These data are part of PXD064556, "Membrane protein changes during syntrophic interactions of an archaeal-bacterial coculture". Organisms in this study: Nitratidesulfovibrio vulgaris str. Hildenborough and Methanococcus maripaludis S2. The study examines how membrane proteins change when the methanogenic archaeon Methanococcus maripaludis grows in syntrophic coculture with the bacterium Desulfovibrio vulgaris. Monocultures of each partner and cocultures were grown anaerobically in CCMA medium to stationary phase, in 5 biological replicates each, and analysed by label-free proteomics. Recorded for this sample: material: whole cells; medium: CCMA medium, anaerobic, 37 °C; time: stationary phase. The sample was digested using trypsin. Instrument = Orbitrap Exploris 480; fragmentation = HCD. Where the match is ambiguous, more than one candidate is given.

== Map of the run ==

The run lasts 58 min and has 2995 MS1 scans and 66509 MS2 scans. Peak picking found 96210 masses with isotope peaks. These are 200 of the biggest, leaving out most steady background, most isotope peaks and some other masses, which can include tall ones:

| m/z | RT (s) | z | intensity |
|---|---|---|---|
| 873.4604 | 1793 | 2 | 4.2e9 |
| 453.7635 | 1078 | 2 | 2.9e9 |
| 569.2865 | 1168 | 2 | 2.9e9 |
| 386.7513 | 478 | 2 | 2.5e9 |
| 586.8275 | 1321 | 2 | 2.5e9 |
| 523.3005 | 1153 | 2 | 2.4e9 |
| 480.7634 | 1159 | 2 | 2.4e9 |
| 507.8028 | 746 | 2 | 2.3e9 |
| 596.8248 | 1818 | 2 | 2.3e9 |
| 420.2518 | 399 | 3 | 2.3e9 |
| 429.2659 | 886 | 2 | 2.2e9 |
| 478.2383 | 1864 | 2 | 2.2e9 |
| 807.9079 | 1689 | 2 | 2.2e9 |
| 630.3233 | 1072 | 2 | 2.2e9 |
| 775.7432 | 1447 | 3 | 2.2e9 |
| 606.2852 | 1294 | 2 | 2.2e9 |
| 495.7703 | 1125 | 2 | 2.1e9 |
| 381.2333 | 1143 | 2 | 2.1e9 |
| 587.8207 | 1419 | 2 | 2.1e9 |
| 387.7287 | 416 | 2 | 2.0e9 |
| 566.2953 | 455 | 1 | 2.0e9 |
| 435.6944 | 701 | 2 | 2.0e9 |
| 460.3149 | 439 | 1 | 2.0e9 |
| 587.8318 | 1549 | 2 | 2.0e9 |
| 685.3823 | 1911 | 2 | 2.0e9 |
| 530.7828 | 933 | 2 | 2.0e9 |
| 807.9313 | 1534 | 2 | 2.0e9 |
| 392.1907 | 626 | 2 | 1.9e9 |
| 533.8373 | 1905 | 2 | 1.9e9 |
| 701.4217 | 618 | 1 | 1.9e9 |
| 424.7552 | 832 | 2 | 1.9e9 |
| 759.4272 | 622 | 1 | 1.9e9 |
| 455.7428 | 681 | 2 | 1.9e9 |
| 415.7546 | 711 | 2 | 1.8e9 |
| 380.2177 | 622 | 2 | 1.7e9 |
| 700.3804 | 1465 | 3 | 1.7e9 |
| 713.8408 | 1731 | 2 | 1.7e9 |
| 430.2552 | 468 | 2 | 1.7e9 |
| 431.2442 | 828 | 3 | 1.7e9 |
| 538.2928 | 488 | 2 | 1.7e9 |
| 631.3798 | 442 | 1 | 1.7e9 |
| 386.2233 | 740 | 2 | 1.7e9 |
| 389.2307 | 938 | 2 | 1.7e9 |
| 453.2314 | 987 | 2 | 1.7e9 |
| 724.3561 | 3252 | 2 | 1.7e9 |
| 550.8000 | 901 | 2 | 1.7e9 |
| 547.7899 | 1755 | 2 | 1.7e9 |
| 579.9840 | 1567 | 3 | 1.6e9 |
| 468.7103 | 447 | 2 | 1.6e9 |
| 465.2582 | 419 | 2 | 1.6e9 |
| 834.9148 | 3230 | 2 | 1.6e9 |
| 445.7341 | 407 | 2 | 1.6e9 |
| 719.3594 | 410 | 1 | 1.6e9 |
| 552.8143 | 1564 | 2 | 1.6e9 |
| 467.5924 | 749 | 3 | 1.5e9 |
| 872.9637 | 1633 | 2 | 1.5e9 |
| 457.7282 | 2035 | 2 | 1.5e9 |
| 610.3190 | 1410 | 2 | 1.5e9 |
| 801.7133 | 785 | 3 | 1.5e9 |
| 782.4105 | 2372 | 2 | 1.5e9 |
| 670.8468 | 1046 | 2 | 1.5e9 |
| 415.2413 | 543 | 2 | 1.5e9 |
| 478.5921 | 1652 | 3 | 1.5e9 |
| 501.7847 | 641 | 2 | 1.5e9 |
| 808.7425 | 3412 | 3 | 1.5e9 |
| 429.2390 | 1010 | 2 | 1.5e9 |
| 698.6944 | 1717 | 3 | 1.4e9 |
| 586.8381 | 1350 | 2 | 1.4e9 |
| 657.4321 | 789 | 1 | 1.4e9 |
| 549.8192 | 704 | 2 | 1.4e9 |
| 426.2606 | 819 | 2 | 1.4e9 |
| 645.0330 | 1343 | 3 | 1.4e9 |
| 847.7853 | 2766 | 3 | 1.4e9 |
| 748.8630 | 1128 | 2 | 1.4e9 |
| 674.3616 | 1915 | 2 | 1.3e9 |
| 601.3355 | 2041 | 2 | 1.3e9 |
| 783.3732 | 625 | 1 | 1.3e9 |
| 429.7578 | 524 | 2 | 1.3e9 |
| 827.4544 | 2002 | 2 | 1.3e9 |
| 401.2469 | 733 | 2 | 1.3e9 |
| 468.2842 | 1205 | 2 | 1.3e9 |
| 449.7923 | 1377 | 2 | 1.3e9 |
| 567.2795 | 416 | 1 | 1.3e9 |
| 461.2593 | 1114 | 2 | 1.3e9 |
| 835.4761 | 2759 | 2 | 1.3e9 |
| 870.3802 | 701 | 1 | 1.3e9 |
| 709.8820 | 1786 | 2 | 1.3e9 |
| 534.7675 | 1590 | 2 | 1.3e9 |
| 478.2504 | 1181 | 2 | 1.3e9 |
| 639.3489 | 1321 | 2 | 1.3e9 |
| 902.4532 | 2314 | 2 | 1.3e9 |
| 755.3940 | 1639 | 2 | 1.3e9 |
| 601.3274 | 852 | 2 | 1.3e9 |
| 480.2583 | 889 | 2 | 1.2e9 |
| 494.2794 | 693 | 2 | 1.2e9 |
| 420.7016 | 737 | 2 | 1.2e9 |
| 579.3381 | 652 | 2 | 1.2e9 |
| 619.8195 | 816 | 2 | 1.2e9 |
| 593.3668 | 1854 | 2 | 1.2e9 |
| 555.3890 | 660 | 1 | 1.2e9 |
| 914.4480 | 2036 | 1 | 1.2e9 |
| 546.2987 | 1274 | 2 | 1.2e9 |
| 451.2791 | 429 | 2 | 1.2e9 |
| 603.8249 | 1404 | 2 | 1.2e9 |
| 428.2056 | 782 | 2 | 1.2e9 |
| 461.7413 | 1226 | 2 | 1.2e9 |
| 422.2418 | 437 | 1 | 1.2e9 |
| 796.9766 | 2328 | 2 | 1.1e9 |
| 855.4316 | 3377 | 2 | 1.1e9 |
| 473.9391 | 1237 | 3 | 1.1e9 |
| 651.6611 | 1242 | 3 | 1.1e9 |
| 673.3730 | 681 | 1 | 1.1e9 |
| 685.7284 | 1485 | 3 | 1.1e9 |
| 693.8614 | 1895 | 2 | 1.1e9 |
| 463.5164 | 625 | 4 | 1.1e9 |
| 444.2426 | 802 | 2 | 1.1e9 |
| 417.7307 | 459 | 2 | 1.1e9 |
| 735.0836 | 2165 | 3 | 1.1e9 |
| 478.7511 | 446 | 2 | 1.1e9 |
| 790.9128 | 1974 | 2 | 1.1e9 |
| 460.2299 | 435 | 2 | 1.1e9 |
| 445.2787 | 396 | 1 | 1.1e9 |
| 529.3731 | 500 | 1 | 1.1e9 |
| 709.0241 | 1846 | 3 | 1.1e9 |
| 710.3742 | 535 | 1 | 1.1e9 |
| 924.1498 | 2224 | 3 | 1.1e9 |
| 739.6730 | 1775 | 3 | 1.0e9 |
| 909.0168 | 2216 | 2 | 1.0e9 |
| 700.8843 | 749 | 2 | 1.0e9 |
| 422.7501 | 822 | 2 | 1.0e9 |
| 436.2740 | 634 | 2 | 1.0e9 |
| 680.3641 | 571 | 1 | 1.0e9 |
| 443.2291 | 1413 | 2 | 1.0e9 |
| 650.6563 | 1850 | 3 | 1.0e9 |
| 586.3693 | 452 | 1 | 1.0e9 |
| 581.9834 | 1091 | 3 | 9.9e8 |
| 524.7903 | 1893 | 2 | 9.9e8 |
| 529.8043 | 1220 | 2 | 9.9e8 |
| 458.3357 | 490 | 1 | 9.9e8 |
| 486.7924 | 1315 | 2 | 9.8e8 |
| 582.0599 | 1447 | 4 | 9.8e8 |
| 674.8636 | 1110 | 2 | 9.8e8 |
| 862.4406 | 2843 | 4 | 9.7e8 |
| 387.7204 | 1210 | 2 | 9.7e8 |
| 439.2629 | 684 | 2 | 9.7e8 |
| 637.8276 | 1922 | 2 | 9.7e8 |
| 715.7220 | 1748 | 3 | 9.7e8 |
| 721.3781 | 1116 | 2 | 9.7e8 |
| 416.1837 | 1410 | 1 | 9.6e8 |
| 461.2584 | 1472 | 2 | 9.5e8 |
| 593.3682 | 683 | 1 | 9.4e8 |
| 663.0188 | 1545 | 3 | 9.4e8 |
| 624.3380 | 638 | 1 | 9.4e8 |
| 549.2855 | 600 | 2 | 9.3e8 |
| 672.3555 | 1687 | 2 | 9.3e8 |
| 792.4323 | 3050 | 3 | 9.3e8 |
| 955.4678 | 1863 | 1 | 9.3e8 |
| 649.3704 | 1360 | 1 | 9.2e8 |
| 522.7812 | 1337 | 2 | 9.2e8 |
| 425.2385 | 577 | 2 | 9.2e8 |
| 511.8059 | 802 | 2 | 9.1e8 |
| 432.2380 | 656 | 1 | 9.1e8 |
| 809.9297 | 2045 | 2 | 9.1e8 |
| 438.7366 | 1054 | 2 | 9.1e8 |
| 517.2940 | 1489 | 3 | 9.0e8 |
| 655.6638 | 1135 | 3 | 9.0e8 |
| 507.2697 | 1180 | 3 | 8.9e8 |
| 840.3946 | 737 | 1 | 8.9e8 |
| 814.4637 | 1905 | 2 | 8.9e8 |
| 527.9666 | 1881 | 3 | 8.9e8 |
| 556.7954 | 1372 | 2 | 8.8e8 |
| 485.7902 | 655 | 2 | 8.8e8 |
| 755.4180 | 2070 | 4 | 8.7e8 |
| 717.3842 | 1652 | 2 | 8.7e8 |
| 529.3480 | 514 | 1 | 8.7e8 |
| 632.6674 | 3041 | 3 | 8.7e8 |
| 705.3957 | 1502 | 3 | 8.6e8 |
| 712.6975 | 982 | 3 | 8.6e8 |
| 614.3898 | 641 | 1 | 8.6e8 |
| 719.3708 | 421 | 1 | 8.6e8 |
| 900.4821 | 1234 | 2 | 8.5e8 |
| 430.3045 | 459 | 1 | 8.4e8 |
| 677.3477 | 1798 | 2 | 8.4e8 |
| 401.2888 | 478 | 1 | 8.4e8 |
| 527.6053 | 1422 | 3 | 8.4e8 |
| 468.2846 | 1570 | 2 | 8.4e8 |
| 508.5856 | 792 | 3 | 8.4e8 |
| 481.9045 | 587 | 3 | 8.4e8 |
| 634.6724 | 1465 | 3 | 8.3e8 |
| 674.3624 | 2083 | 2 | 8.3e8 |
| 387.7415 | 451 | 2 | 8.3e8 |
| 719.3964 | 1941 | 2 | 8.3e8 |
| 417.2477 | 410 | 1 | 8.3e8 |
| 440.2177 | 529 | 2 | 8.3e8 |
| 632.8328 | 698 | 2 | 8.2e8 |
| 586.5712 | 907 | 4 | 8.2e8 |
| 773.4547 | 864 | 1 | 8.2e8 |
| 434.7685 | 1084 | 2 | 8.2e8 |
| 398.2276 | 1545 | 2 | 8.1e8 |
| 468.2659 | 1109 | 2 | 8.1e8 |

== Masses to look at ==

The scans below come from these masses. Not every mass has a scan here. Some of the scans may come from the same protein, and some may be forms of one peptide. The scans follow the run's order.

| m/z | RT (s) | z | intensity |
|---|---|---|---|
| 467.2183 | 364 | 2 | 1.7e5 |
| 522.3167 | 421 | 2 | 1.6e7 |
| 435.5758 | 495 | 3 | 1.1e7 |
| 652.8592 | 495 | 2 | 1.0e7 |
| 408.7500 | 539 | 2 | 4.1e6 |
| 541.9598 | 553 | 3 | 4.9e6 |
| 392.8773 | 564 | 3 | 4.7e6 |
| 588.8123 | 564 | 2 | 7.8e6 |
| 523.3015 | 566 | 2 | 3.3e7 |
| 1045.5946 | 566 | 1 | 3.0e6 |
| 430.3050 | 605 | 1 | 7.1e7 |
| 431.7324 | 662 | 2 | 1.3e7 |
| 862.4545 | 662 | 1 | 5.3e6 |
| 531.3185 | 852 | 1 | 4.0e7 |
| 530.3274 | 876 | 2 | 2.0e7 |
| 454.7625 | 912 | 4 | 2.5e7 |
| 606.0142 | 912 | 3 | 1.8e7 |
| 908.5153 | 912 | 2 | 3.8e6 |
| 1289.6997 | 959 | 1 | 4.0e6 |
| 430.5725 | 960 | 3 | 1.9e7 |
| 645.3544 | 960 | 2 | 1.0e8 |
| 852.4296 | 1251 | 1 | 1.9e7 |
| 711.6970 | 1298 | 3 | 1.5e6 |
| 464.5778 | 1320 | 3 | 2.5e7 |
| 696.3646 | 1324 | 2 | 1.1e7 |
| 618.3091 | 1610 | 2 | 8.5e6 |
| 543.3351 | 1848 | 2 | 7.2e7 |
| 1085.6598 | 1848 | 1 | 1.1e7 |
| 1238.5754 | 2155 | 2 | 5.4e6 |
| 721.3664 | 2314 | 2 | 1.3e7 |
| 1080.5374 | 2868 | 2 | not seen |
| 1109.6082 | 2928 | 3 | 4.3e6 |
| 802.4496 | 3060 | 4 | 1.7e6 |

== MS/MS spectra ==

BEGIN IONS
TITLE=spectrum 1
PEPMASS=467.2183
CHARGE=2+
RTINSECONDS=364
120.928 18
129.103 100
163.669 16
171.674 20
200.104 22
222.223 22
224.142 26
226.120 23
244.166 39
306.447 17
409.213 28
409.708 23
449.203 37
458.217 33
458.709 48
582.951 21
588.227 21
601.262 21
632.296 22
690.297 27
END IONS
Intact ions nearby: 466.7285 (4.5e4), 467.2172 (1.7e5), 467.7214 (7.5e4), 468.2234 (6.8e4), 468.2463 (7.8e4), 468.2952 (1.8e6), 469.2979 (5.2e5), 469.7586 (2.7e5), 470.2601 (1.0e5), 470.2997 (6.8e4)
Match: DKNDDKQA (likely, 75%)
Ion assignments:
458.71 p-NH3²⁺
458.22 p-H2O²⁺
690.30 y6
409.71 y7²⁺
226.12 b2-H2O
200.10 y2-H2O
588.23 b5

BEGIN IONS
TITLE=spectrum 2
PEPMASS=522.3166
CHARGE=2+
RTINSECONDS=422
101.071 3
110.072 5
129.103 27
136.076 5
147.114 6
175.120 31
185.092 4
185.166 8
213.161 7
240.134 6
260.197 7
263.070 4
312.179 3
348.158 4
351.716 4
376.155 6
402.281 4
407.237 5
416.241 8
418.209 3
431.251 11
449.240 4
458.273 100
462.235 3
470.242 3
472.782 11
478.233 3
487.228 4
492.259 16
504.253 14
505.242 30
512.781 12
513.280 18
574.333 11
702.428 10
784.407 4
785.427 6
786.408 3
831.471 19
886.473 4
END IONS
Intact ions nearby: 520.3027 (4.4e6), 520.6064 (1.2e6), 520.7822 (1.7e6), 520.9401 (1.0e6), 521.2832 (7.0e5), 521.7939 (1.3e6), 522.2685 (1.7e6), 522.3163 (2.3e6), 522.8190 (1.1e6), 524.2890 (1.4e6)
Match: VLEKGDKVR (confident, 99%)
Ion assignments:
175.12 y1
831.47 y7
472.78 y8²⁺
574.33 y5
702.43 y6
416.24 y7²⁺
185.17 a2
213.16 b2
407.24 y7-H2O²⁺
351.72 y6²⁺
402.28 y3

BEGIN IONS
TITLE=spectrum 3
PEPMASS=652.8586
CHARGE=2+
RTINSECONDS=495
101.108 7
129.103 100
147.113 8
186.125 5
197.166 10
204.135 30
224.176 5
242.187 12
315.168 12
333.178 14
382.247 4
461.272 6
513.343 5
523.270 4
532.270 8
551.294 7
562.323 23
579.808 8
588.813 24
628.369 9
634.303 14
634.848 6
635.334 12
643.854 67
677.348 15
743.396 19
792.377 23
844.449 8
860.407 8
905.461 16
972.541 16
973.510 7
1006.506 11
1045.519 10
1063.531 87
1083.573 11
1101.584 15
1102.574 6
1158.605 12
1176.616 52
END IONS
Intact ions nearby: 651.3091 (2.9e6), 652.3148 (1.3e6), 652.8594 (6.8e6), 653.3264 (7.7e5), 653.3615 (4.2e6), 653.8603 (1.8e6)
Match: KLGTIDDTKEGK (confident, 99%)
Ion assignments:
129.10 y1-H2O
1063.53 y10
643.85 p-H2O²⁺
1176.62 y11
204.14 y2
588.81 y11²⁺
562.32 y5
792.38 y7
743.40 b7
905.46 y8
972.54 b9
1101.58 b10
677.35 y6
333.18 y3
1158.61 b11
242.19 b2
315.17 y3-H2O
1083.57 b10-H2O
1006.51 y9
1045.52 y10-H2O
628.37 b6
844.45 b8
532.27 y10²⁺
147.11 y1
579.81 b11²⁺
101.11 a1
551.29 b10²⁺
461.27 y4
513.34 b5
186.13 y2-H2O
224.18 b2-H2O
382.25 b4-H2O

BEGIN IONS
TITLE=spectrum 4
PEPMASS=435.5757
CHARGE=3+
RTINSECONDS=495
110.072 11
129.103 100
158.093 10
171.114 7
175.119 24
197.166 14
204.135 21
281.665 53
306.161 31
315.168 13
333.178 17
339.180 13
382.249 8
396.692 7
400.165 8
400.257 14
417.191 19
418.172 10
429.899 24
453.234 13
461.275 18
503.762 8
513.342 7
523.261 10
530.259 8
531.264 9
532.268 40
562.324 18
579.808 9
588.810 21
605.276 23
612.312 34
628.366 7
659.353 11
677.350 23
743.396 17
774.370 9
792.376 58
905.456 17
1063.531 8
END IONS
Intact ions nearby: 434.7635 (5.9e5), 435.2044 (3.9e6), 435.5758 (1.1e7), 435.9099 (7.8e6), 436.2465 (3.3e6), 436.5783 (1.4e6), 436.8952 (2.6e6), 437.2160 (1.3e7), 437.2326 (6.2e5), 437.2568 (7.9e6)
The same neutral mass as scan 3, at another charge and at about the same time. The peaks in common include that scan's y4, y5, y6, y7, y8, y10, y10²⁺ and y11²⁺.
Match: KLGTIDDTKEGK (confident, 99%)
Ion assignments:
129.10 y1-H2O
792.38 y7
281.67 y5²⁺
532.27 y10²⁺
429.90 p-NH3³⁺
677.35 y6
588.81 y11²⁺
204.14 y2
461.28 y4
562.32 y5
905.46 y8
743.40 b7
333.18 y3
400.26 b4
315.17 y3-H2O
453.23 y8²⁺
339.18 y6²⁺
523.26 y10-H2O²⁺
579.81 b11²⁺
774.37 y7-H2O
1063.53 y10
382.25 b4-H2O
503.76 y9²⁺
171.11 internal LG
396.69 y7²⁺
628.37 b6
513.34 b5

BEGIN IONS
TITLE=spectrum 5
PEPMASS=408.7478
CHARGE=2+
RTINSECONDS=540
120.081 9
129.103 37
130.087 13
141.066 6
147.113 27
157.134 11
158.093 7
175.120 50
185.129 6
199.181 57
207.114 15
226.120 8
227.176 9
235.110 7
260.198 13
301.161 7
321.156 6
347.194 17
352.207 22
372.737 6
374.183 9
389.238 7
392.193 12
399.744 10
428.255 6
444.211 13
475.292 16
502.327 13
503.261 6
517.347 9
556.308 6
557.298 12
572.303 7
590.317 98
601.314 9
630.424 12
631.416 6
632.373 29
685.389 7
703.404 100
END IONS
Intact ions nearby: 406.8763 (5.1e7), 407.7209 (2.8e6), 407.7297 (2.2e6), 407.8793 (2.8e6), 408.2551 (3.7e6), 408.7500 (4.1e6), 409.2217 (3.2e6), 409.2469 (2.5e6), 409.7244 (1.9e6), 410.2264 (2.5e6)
Match: EGKEILK (probable, 85%)
Ion assignments:
129.10 y1-H2O
147.11 y1
260.20 y2
444.21 b4
130.09 y1-NH3
502.33 y4
557.30 b5
630.42 y5
399.74 p-H2O²⁺

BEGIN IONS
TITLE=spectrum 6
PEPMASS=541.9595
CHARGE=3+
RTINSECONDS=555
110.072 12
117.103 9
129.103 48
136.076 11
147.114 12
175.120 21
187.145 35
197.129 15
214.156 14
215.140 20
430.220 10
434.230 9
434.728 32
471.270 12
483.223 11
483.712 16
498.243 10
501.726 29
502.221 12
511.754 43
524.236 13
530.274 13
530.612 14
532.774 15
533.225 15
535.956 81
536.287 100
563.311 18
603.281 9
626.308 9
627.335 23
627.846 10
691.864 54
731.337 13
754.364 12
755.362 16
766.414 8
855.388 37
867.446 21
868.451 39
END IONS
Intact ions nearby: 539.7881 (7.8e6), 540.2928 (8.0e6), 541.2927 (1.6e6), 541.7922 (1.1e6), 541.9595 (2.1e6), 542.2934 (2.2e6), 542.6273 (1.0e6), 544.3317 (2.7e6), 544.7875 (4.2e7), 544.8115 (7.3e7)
Match: QIEQALREHDTKR (probable, 90%)
Ion assignments:
536.29 p-NH3³⁺
535.96 p-H2O³⁺
691.86 y11²⁺
627.34 y10²⁺
175.12 y1
563.31 y9²⁺
214.16 a2
110.07 imm(H)

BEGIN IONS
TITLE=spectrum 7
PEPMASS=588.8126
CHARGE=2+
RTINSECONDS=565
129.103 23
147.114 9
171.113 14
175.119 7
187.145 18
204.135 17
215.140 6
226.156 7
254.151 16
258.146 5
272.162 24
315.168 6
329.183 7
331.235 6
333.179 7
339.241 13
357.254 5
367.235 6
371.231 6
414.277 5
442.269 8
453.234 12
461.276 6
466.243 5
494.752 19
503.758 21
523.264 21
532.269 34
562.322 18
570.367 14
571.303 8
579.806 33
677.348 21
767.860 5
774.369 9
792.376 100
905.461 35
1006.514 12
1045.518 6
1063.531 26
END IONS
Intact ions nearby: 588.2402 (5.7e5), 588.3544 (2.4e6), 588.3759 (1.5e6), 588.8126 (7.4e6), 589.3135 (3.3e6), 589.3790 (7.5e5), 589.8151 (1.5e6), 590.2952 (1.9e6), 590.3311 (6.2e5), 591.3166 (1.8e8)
Compared with scan 3, this peptide measures about 128.09 Da lighter. Shared peaks include scan 3's y4, y5, y6, y7, y8, y9, y10 and y10²⁺.
Match: LGTIDDTKEGK (confident, 99%)
Ion assignments:
792.38 y7
905.46 y8
532.27 y10²⁺
579.81 p-H2O²⁺
1063.53 y10
272.16 b3
129.10 y1-H2O
503.76 y9²⁺
523.26 y10-H2O²⁺
677.35 y6
494.75 y9-H2O²⁺
187.15 internal TI-CO
562.32 y5
204.14 y2
254.15 b3-H2O
171.11 b2
453.23 y8²⁺
1006.51 y9
774.37 y7-H2O
147.11 y1
333.18 y3
315.17 y3-H2O
367.24 b4-H2O
215.14 internal TI
461.28 y4
1045.52 y10-H2O
258.15 internal KE

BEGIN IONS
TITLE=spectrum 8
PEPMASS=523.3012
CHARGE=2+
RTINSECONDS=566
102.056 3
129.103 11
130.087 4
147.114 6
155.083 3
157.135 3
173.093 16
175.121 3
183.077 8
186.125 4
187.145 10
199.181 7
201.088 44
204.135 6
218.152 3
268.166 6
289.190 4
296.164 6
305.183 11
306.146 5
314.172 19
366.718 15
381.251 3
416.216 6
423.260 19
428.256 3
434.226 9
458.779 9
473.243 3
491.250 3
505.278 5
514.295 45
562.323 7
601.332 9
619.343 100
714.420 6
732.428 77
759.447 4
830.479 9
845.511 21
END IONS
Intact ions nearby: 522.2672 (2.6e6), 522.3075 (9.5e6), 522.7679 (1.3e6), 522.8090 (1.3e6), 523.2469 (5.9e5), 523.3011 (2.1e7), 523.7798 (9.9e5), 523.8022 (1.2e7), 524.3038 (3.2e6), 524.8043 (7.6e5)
Match: EAIIGKETGK (confident, 99%)
Ion assignments:
619.34 y6
732.43 y7
514.30 p-H2O²⁺
201.09 b2
845.51 y8
314.17 b3
423.26 y8²⁺
173.09 a2
366.72 y7²⁺
305.18 y3
129.10 y1-H2O
601.33 y6-H2O
434.23 y4
458.78 y9²⁺
183.08 b2-H2O
562.32 y5
296.16 b3-H2O
416.22 y4-H2O
147.11 y1
714.42 y7-H2O
204.14 y2
186.13 y2-H2O
130.09 y1-NH3
102.06 a1

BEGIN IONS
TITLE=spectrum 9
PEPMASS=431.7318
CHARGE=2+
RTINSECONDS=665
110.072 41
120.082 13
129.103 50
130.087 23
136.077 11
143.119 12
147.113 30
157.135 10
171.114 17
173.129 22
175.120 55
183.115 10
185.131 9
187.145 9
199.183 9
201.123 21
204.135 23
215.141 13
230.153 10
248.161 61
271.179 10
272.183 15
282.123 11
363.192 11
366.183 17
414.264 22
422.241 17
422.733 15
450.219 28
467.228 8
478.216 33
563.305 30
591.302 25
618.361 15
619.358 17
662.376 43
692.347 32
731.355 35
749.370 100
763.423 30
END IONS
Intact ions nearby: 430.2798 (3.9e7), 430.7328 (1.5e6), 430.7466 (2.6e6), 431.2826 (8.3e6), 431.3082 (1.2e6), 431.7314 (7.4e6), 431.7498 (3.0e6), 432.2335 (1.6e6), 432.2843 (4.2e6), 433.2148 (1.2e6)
Against scan 7, the neutral mass is about 314.16 Da lighter. Shared peaks include scan 7's b2 and y1. Shifted by that mass: scan 7's y5 to 248.16 (y2 here), y6 to 363.19 (y3 here), y7 to 478.22 (y4 here), y8 to 591.30 (y5 here), y9 to 692.35 (y6 here).
Match: LGTIDDTK (confident, 99%)
Ion assignments:
749.37 y7
248.16 y2
129.10 y1-H2O
731.36 y7-H2O
478.22 y4
692.35 y6
147.11 y1
591.30 y5
130.09 y1-NH3
366.18 y7-H2O²⁺
171.11 b2
215.14 internal TI
143.12 a2
363.19 y3
230.15 y2-H2O
187.15 internal TI-CO

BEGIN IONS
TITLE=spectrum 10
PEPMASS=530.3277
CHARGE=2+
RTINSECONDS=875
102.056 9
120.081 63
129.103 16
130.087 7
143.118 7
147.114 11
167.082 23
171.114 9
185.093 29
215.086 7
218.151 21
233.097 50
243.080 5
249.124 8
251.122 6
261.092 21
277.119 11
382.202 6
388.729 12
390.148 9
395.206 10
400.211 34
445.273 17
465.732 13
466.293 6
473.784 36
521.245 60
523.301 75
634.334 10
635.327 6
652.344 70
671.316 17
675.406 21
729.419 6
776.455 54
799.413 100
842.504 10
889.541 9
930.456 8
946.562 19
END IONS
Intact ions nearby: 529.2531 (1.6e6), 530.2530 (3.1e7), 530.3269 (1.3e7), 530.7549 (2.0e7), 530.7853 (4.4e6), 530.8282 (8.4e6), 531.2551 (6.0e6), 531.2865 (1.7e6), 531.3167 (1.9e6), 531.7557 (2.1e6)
Match: LGITSKIEAK (confident, 99%)
Ion assignments:
776.46 y7
473.78 y9²⁺
675.41 y6
218.15 y2
946.56 y9
445.27 y8²⁺
129.10 y1-H2O
388.73 y7²⁺
147.11 y1
842.50 b8
102.06 imm(E)
889.54 y8
171.11 b2
143.12 a2
130.09 y1-NH3

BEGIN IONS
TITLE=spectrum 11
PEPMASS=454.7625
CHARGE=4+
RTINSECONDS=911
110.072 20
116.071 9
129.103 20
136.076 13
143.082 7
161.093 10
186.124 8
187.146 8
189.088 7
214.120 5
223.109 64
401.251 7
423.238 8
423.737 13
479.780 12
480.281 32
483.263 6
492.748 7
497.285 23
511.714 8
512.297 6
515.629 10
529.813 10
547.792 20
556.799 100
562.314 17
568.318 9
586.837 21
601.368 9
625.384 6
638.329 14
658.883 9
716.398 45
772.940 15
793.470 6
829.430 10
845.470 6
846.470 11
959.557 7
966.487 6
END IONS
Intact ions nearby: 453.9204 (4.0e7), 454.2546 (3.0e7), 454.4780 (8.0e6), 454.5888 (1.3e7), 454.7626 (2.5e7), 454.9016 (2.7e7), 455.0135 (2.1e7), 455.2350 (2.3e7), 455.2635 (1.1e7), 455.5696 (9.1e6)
Match: LGTIDDTKEGKEILKR (probable, 90%)
Ion assignments:
716.40 y12²⁺
772.94 y13²⁺
515.63 y13³⁺
568.32 y15³⁺
658.88 y11²⁺
601.37 y10²⁺
401.25 y10³⁺

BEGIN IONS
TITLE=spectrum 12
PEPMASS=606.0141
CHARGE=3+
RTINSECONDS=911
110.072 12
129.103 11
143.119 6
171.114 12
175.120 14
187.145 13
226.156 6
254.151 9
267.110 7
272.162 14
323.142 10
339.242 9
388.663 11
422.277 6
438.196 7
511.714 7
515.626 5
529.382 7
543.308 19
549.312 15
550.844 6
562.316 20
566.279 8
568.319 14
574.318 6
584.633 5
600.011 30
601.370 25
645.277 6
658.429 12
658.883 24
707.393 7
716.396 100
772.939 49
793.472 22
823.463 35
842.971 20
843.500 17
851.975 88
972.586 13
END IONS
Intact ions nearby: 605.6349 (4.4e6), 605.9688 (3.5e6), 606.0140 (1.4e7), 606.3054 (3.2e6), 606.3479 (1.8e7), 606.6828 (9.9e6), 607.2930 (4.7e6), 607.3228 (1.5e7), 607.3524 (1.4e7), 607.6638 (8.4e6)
Same neutral mass as scan 11, in a different charge state and at about the same time. The peaks in common include that scan's y10²⁺, y11²⁺, y12²⁺, y13²⁺, y13³⁺ and y15³⁺.
Match: LGTIDDTKEGKEILKR (confident, 99%)
Ion assignments:
716.40 y12²⁺
851.98 y15²⁺
772.94 y13²⁺
823.46 y14²⁺
600.01 p-H2O³⁺
601.37 y10²⁺
658.88 y11²⁺
842.97 y15-H2O²⁺
549.31 y14³⁺
175.12 y1
272.16 b3
568.32 y15³⁺
972.59 y8
171.11 b2
658.43 y5
254.15 b3-H2O
529.38 y4
707.39 y12-H2O²⁺
422.28 y7²⁺
143.12 a2
550.84 y9²⁺
515.63 y13³⁺

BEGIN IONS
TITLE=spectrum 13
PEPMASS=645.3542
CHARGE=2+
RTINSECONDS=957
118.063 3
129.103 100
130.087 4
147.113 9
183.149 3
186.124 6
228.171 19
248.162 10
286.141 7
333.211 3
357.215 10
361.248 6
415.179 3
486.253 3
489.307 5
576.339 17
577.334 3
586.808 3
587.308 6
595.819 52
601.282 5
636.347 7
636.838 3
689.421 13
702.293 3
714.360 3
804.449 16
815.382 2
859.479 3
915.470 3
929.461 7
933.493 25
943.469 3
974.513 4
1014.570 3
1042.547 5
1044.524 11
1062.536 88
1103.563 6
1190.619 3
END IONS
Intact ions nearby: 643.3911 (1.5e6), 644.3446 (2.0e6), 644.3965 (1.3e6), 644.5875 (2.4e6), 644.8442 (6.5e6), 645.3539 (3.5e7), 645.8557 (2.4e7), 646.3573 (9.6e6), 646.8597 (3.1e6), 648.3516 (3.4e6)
Match: VKEEDISGALTK (confident, 99%)
Ion assignments:
129.10 y1-H2O
1062.54 y10
595.82 y11²⁺
933.49 y9
228.17 b2
576.34 y6
804.45 y8
689.42 y7
1044.52 y10-H2O
248.16 y2
357.22 b3
147.11 y1
929.46 b9
636.35 p-H2O²⁺
587.31 y11-NH3²⁺
361.25 y3
489.31 y5
1042.55 b10
601.28 b5
130.09 y1-NH3
636.84 p-NH3²⁺
586.81 y11-H2O²⁺
486.25 b4

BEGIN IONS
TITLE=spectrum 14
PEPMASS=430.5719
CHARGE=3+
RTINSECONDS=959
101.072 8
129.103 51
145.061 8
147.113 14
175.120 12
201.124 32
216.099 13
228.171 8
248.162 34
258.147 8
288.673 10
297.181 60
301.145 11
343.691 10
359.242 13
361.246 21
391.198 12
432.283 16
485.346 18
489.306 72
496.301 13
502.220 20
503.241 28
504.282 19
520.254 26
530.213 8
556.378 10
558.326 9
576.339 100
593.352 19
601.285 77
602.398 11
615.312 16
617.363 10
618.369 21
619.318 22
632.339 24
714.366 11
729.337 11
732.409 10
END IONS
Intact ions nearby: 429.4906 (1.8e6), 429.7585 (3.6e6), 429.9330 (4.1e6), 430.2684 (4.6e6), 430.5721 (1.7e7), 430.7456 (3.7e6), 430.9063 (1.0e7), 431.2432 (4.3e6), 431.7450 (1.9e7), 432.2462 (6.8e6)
The same neutral mass as scan 13, at another charge and at about the same time. The peaks in common include scan 13's b2, b5, y1, y2, y3, y5 and y6.
Match: VKEEDISGALTK (confident, 99%)
Ion assignments:
576.34 y6
601.29 b5
489.31 y5
129.10 y1-H2O
248.16 y2
201.12 internal IS
361.25 y3
502.22 internal KEED
432.28 y4
147.11 y1
216.10 internal SGA
301.15 b5²⁺
714.37 b6
288.67 y6²⁺
558.33 y6-H2O
145.06 internal SG
228.17 b2
258.15 internal KE
Probable second peptide in the scan: RAYEVLAPLKK [z=3] - y4 485.35, b4 520.25, b5 619.32, b6 732.41

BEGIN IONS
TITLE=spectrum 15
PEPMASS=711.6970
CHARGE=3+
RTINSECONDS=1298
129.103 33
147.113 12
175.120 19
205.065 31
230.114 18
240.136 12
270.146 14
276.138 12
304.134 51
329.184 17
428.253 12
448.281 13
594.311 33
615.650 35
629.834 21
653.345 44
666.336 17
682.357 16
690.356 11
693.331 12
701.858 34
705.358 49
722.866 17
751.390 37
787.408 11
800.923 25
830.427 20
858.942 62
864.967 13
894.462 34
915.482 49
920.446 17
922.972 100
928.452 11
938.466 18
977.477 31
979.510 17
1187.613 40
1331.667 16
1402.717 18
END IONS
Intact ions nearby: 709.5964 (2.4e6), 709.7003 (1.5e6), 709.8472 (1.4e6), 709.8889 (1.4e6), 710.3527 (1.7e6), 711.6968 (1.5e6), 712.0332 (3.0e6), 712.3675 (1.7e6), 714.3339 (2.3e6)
Match: SSLGAGSKADELIGESAPMRR at M+1 (probable, 90%)
Ion assignments:
922.97 y18²⁺
858.94 y16²⁺
705.36 p-H2O³⁺
653.35 y19³⁺
615.65 y18³⁺
894.46 y17²⁺
629.83 y11²⁺
830.43 y15²⁺
175.12 y1
979.51 y19²⁺
722.87 y13²⁺
329.18 internal SLGA
682.36 y20³⁺
270.15 b3-H2O

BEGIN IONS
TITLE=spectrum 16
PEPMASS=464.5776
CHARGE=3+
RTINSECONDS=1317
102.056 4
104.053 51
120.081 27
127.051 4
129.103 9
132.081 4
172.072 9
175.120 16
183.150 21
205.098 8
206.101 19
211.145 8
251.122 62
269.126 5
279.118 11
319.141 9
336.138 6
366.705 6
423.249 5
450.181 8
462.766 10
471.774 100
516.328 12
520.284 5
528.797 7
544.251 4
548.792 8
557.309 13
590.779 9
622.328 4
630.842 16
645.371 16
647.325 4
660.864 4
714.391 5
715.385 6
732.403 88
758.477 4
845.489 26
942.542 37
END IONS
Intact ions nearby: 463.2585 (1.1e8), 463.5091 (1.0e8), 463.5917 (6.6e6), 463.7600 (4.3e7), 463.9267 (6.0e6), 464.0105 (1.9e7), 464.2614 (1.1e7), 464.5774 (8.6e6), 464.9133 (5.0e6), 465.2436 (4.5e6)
Match: MFGNPLSENVKR (confident, 99%)
Ion assignments:
471.77 y8²⁺
732.40 y6
251.12 a2
104.05 imm(M)
942.54 y8
120.08 imm(F)
845.49 y7
183.15 internal PL-CO
630.84 y11²⁺
645.37 y5
175.12 y1
557.31 y10²⁺
516.33 y4
279.12 b2
462.77 y8-H2O²⁺
319.14 internal FGN
172.07 internal GN
548.79 y10-NH3²⁺
211.15 internal PL
450.18 b4
205.10 internal FG
528.80 y9²⁺
336.14 b3
366.71 y6²⁺
269.13 internal GNP
423.25 y7²⁺
520.28 y9-NH3²⁺
714.39 y6-H2O
622.33 y11-NH3²⁺
102.06 imm(E)

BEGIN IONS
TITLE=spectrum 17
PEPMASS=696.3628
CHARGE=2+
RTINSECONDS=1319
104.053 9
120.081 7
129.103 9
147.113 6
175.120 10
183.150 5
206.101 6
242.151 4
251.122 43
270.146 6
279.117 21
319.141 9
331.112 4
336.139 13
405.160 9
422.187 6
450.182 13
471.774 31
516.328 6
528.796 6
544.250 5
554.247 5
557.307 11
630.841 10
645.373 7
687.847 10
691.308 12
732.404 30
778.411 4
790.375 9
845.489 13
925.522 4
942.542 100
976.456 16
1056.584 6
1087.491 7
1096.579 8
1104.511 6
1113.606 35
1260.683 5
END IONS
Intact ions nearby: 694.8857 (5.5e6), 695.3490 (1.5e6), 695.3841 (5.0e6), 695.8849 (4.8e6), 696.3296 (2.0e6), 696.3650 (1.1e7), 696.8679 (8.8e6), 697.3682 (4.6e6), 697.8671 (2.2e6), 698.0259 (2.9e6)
Same neutral mass as scan 16, in a different charge state and at about the same time. The peaks in common include that scan's y5, y6, y7, y8, y8²⁺, y9²⁺, y10²⁺ and y11²⁺.
Match: MFGNPLSENVKR (confident, 99%)
Ion assignments:
942.54 y8
251.12 a2
1113.61 y10
471.77 y8²⁺
732.40 y6
279.12 b2
450.18 b4
336.14 b3
845.49 y7
557.31 y10²⁺
630.84 y11²⁺
687.85 p-NH3²⁺
175.12 y1
104.05 imm(M)
319.14 internal FGN
1096.58 y10-NH3
645.37 y5
120.08 imm(F)
528.80 y9²⁺
1056.58 y9
516.33 y4
422.19 a4
1260.68 y11
925.52 y8-NH3
Probable second peptide in the scan: SSIQWVHDYEK [z=2] - y1 147.11, y4 554.25, y5 691.31, y6 790.38, y7 976.46, y8 1104.51

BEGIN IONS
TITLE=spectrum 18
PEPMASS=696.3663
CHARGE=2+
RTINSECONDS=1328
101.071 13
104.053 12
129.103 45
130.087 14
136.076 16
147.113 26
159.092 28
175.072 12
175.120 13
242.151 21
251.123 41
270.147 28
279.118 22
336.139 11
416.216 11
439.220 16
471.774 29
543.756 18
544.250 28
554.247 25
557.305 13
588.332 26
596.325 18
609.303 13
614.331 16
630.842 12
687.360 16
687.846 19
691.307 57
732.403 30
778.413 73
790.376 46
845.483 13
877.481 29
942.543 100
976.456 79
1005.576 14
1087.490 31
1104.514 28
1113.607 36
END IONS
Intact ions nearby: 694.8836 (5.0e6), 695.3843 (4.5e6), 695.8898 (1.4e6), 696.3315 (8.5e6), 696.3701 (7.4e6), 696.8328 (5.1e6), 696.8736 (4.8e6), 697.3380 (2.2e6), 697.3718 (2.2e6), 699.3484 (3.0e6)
Same precursor as scan 17 and at about the same time. Recurring here: that scan's y1, y6, y7, y8, y8²⁺, y10, y10²⁺ and y11²⁺.
Match: MFGNPLSENVKR (confident, 99%)
Ion assignments:
942.54 y8
251.12 a2
1113.61 y10
732.40 y6
471.77 y8²⁺
279.12 b2
687.85 p-NH3²⁺
687.36 p-H2O²⁺
845.48 y7
609.30 b11²⁺
557.31 y10²⁺
175.12 y1
630.84 y11²⁺
104.05 imm(M)
336.14 b3
Probable second peptide in the scan: SSIQWVHDYEK [z=2] - y1 147.11, b2 175.07, b4 416.22, y3 439.22, y4 554.25, y5 691.31, y6 790.38, y7 976.46, y8 1104.51

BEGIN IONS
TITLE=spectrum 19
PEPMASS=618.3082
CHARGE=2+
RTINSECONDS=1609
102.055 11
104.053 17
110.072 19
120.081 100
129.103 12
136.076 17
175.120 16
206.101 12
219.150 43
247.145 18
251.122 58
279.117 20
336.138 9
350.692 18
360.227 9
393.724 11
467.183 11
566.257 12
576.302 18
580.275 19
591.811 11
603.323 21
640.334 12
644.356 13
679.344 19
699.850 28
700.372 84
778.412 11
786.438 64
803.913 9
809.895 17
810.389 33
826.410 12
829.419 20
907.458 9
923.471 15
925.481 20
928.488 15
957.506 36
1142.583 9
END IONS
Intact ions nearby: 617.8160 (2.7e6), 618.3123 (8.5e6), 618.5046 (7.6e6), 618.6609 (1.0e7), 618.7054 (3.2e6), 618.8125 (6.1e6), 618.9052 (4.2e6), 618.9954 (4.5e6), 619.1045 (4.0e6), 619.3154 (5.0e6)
Relative to scan 16, the neutral mass is about 156.11 Da lighter. The peaks in common include that scan's b2 and b3. Shifted by that mass, divided by the ion's charge: scan 16's y4 to 360.23 (y3 here), y6 to 576.30 (y5 here), y8 to 786.44 (y7 here), y8²⁺ to 393.72 (y7²⁺ here).
Match: MFGNPLSENVK (probable, 90%)
Ion assignments:
120.08 imm(F)
786.44 y7
251.12 a2
957.51 y9
279.12 b2
576.30 y5
104.05 imm(M)
640.33 internal PLSENV
129.10 y1-H2O
102.06 imm(E)
393.72 y7²⁺
336.14 b3
360.23 y3
Probable second peptide in the scan: FVLVDHDVVEPSNLNR [z=3] - y1 175.12, b2 247.15, y5 603.32, b7 826.41, y7 829.42, b8 925.48, y8 928.49, y10 1142.58

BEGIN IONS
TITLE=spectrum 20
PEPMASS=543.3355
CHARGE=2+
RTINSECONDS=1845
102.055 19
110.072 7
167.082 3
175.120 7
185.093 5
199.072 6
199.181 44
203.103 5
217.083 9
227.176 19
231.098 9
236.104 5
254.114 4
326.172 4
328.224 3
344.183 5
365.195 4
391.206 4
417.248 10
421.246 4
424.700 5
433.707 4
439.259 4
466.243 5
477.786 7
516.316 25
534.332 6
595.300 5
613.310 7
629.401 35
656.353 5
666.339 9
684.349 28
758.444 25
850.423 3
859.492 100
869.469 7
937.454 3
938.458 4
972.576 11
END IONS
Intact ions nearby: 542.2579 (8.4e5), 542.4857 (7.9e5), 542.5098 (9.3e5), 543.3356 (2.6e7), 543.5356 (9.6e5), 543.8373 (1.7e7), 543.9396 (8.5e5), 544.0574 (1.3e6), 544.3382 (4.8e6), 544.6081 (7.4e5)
Match: LLTEIVLER (confident, 99%)
Ion assignments:
859.49 y7
199.18 a2
629.40 y5
516.32 y4
758.44 y6
227.18 b2
102.06 imm(E)
972.58 y8
417.25 y3
231.10 internal TE
175.12 y1
477.79 y8-H2O²⁺
534.33 p-H2O²⁺
344.18 internal LTE
203.10 internal TE-CO
421.25 y7-H2O²⁺
439.26 b4-H2O
326.17 internal LTE-H2O
328.22 b3

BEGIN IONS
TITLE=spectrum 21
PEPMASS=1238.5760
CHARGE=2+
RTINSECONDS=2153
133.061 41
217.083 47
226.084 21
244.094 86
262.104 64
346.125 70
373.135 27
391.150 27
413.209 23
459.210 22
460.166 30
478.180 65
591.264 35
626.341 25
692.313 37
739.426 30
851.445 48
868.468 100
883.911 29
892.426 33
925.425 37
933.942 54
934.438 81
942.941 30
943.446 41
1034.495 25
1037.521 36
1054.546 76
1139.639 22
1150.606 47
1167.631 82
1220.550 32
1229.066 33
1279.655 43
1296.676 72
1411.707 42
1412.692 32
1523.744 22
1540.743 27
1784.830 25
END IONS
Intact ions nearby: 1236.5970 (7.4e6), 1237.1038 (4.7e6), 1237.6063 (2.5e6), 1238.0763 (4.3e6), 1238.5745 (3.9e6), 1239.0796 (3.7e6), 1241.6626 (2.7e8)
Match: QNGLGRLEWLEDENETLSEEN at M+1 (confident, 98%)
Ion assignments:
868.47 b8
244.09 y2-H2O
1167.63 b10
934.44 b16-NH3²⁺
1054.55 b9
1296.68 b11
346.13 internal SEE
478.18 y4
262.10 y2
933.94 b16-H2O²⁺
851.45 b8-NH3
217.08 internal SE
1150.61 b10-NH3
1279.66 b11-NH3
1411.71 b12
943.45 b16²⁺ 13C
133.06 y1
692.31 y6
1037.52 b9-NH3
591.26 y5
1229.07 p-H2O²⁺
892.43 b15²⁺
460.17 y4-H2O
942.94 b16²⁺
739.43 b7
883.91 b15-NH3²⁺
373.14 y3-H2O
1540.74 b13
391.15 y3
626.34 b6
1034.50 b18-NH3²⁺
1139.64 a10
459.21 internal LSEE
226.08 b2-NH3

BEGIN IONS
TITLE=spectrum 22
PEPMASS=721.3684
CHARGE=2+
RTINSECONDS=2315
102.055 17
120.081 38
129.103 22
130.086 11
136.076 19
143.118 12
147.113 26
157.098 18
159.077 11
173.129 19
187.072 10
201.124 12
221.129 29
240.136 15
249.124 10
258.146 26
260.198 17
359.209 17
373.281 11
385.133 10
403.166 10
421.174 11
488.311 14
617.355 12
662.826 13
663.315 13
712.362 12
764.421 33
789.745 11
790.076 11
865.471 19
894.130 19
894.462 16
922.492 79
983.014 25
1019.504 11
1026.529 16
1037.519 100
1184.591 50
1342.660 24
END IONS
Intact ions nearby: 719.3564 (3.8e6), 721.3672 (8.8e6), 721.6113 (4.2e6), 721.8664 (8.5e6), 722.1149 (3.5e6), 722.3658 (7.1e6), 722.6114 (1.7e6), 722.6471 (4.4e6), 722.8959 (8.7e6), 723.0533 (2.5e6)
Match: VGTFDGTFEDILK (confident, 99%)
Ion assignments:
1037.52 y9
922.49 y8
1184.59 y10
120.08 imm(F)
764.42 y6
221.13 internal TF-CO
147.11 y1
258.15 b3
1342.66 y12
129.10 a2
865.47 y7
157.10 b2
260.20 y2
102.06 imm(E)
240.14 b3-H2O
488.31 y4
662.83 y12-H2O²⁺
663.32 y12-NH3²⁺
617.36 y5
712.36 p-H2O²⁺
373.28 y3
1019.50 y9-H2O
159.08 internal GT
130.09 y1-NH3
421.17 internal GTFD
249.12 internal TF

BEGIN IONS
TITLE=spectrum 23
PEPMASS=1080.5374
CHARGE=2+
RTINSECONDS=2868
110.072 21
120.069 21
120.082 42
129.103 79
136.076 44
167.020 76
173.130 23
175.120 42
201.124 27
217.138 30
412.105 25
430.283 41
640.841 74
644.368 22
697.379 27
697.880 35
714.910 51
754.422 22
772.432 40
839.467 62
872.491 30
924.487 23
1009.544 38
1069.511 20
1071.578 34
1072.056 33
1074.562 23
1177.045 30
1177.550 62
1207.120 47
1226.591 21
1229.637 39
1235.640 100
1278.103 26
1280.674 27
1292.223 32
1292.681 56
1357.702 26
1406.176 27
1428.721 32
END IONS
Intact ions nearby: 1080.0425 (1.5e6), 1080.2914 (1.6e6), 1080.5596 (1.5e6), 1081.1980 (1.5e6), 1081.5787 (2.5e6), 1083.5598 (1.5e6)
Match: unknown

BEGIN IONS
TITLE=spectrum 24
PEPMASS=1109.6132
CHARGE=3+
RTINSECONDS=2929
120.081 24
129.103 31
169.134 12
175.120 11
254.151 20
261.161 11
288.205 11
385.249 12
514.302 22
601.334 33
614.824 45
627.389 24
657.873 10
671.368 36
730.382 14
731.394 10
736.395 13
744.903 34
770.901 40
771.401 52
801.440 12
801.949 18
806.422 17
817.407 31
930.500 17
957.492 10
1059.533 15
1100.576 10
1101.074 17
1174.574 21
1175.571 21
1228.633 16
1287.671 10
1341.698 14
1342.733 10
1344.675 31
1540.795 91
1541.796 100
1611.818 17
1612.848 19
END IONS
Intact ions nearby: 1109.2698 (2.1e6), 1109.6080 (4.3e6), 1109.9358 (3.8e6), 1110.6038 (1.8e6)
Match: unidentified

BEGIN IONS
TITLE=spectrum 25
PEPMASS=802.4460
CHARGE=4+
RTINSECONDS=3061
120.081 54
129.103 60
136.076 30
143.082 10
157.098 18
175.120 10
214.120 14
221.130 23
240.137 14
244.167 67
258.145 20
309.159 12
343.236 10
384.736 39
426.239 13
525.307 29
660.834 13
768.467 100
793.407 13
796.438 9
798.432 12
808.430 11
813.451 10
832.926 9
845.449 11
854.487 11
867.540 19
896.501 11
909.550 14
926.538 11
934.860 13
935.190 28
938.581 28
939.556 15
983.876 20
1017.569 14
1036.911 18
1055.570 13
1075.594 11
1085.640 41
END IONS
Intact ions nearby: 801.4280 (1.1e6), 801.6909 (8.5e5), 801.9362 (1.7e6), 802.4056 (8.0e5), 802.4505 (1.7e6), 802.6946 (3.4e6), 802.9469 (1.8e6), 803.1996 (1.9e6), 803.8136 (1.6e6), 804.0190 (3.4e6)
Match: VGTFDGTFEDILKITKENIFAVPQTVVPK (probable, 90%)
Ion assignments:
768.47 y7
244.17 y2
129.10 a2
120.08 imm(F)
1085.64 y10
384.74 y7²⁺
525.31 internal PQTVV
935.19 y25³⁺ 13C
938.58 y9
983.88 y26³⁺
258.15 b3
867.54 y8
157.10 b2
240.14 b3-H2O
1017.57 y27³⁺
934.86 y25³⁺
426.24 internal VPQT
896.50 y24³⁺
343.24 y3

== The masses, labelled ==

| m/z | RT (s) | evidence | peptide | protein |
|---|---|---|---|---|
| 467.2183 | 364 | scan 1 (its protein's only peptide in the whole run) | DKNDDKQA (uncertain) | tatA, if the peptide is right (rests on one peptide) |
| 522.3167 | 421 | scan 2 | VLEKGDKVR | rpo7 |
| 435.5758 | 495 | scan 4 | KLGTIDDTKEGK | Conserved hypothetical archaeal protein (Q6M158) |
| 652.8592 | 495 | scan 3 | KLGTIDDTKEGK | Conserved hypothetical archaeal protein (Q6M158) |
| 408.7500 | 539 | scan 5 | EGKEILK | Conserved hypothetical archaeal protein (Q6M158) |
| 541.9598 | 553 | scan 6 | QIEQALREHDTKR | Uncharacterized protein (Q72C95) |
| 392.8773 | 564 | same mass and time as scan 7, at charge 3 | LGTIDDTKEGK | Conserved hypothetical archaeal protein (Q6M158) |
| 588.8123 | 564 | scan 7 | LGTIDDTKEGK | Conserved hypothetical archaeal protein (Q6M158) |
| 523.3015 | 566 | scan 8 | EAIIGKETGK | rpo7 |
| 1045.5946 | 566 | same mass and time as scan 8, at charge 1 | EAIIGKETGK | rpo7 |
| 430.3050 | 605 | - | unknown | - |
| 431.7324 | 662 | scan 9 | LGTIDDTK | Conserved hypothetical archaeal protein (Q6M158) |
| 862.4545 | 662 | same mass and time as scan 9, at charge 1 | LGTIDDTK | Conserved hypothetical archaeal protein (Q6M158) |
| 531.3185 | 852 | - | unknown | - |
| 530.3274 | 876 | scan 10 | LGITSKIEAK | Conserved hypothetical archaeal protein (Q6M158) |
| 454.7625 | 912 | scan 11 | LGTIDDTKEGKEILKR | Conserved hypothetical archaeal protein (Q6M158) |
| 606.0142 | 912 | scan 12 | LGTIDDTKEGKEILKR | Conserved hypothetical archaeal protein (Q6M158) |
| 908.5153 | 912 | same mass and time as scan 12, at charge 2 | LGTIDDTKEGKEILKR | Conserved hypothetical archaeal protein (Q6M158) |
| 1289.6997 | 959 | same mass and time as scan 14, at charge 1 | VKEEDISGALTK | Conserved hypothetical archaeal protein (Q6M158) |
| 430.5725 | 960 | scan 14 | VKEEDISGALTK | Conserved hypothetical archaeal protein (Q6M158) |
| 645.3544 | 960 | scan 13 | VKEEDISGALTK | Conserved hypothetical archaeal protein (Q6M158) |
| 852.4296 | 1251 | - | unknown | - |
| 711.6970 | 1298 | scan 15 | SSLGAGSKADELIGESAPMRR at M+1 | Sigma-54 dependent transcriptional regulator/response regulator (Q727C1) |
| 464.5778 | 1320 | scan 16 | MFGNPLSENVKR | rpo7 |
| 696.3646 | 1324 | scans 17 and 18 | MFGNPLSENVKR | rpo7 |
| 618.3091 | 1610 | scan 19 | MFGNPLSENVK | rpo7 |
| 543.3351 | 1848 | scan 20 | LLTEIVLER | Conserved hypothetical archaeal protein (Q6M158) |
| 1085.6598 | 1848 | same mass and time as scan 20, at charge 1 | LLTEIVLER | Conserved hypothetical archaeal protein (Q6M158) |
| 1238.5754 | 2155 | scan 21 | QNGLGRLEWLEDENETLSEEN at M+1 | rpo7 |
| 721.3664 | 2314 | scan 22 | VGTFDGTFEDILK | Dinuclear metal center YbgI/SA1388 family protein (Q6M164) |
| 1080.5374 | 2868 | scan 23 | unknown | - |
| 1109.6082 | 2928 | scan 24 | unknown | - |
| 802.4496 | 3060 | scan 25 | VGTFDGTFEDILKITKENIFAVPQTVVPK | Dinuclear metal center YbgI/SA1388 family protein (Q6M164) |

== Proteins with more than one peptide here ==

- Scans 2, 8, 16, 17, 18, 19 and 21: 5 peptides of DNA-directed RNA polymerase subunit Rpo7 (rpo7, Q6M032, Methanococcus maripaludis). These scans cover residues 17-28, 125-143 and 167-187 of its 187 residues.
- Scans 3, 4, 5, 7, 9, 10, 11, 12, 13, 14 and 20: 8 peptides of Conserved hypothetical archaeal protein (MMP0059, Q6M158, Methanococcus maripaludis). These scans cover residues 73-84 and 93-128 of its 140 residues.
- Scans 22 and 25: 2 peptides of Dinuclear metal center YbgI/SA1388 family protein (MMP0053, Q6M164, Methanococcus maripaludis). These scans cover residues 132-160 of its 246 residues.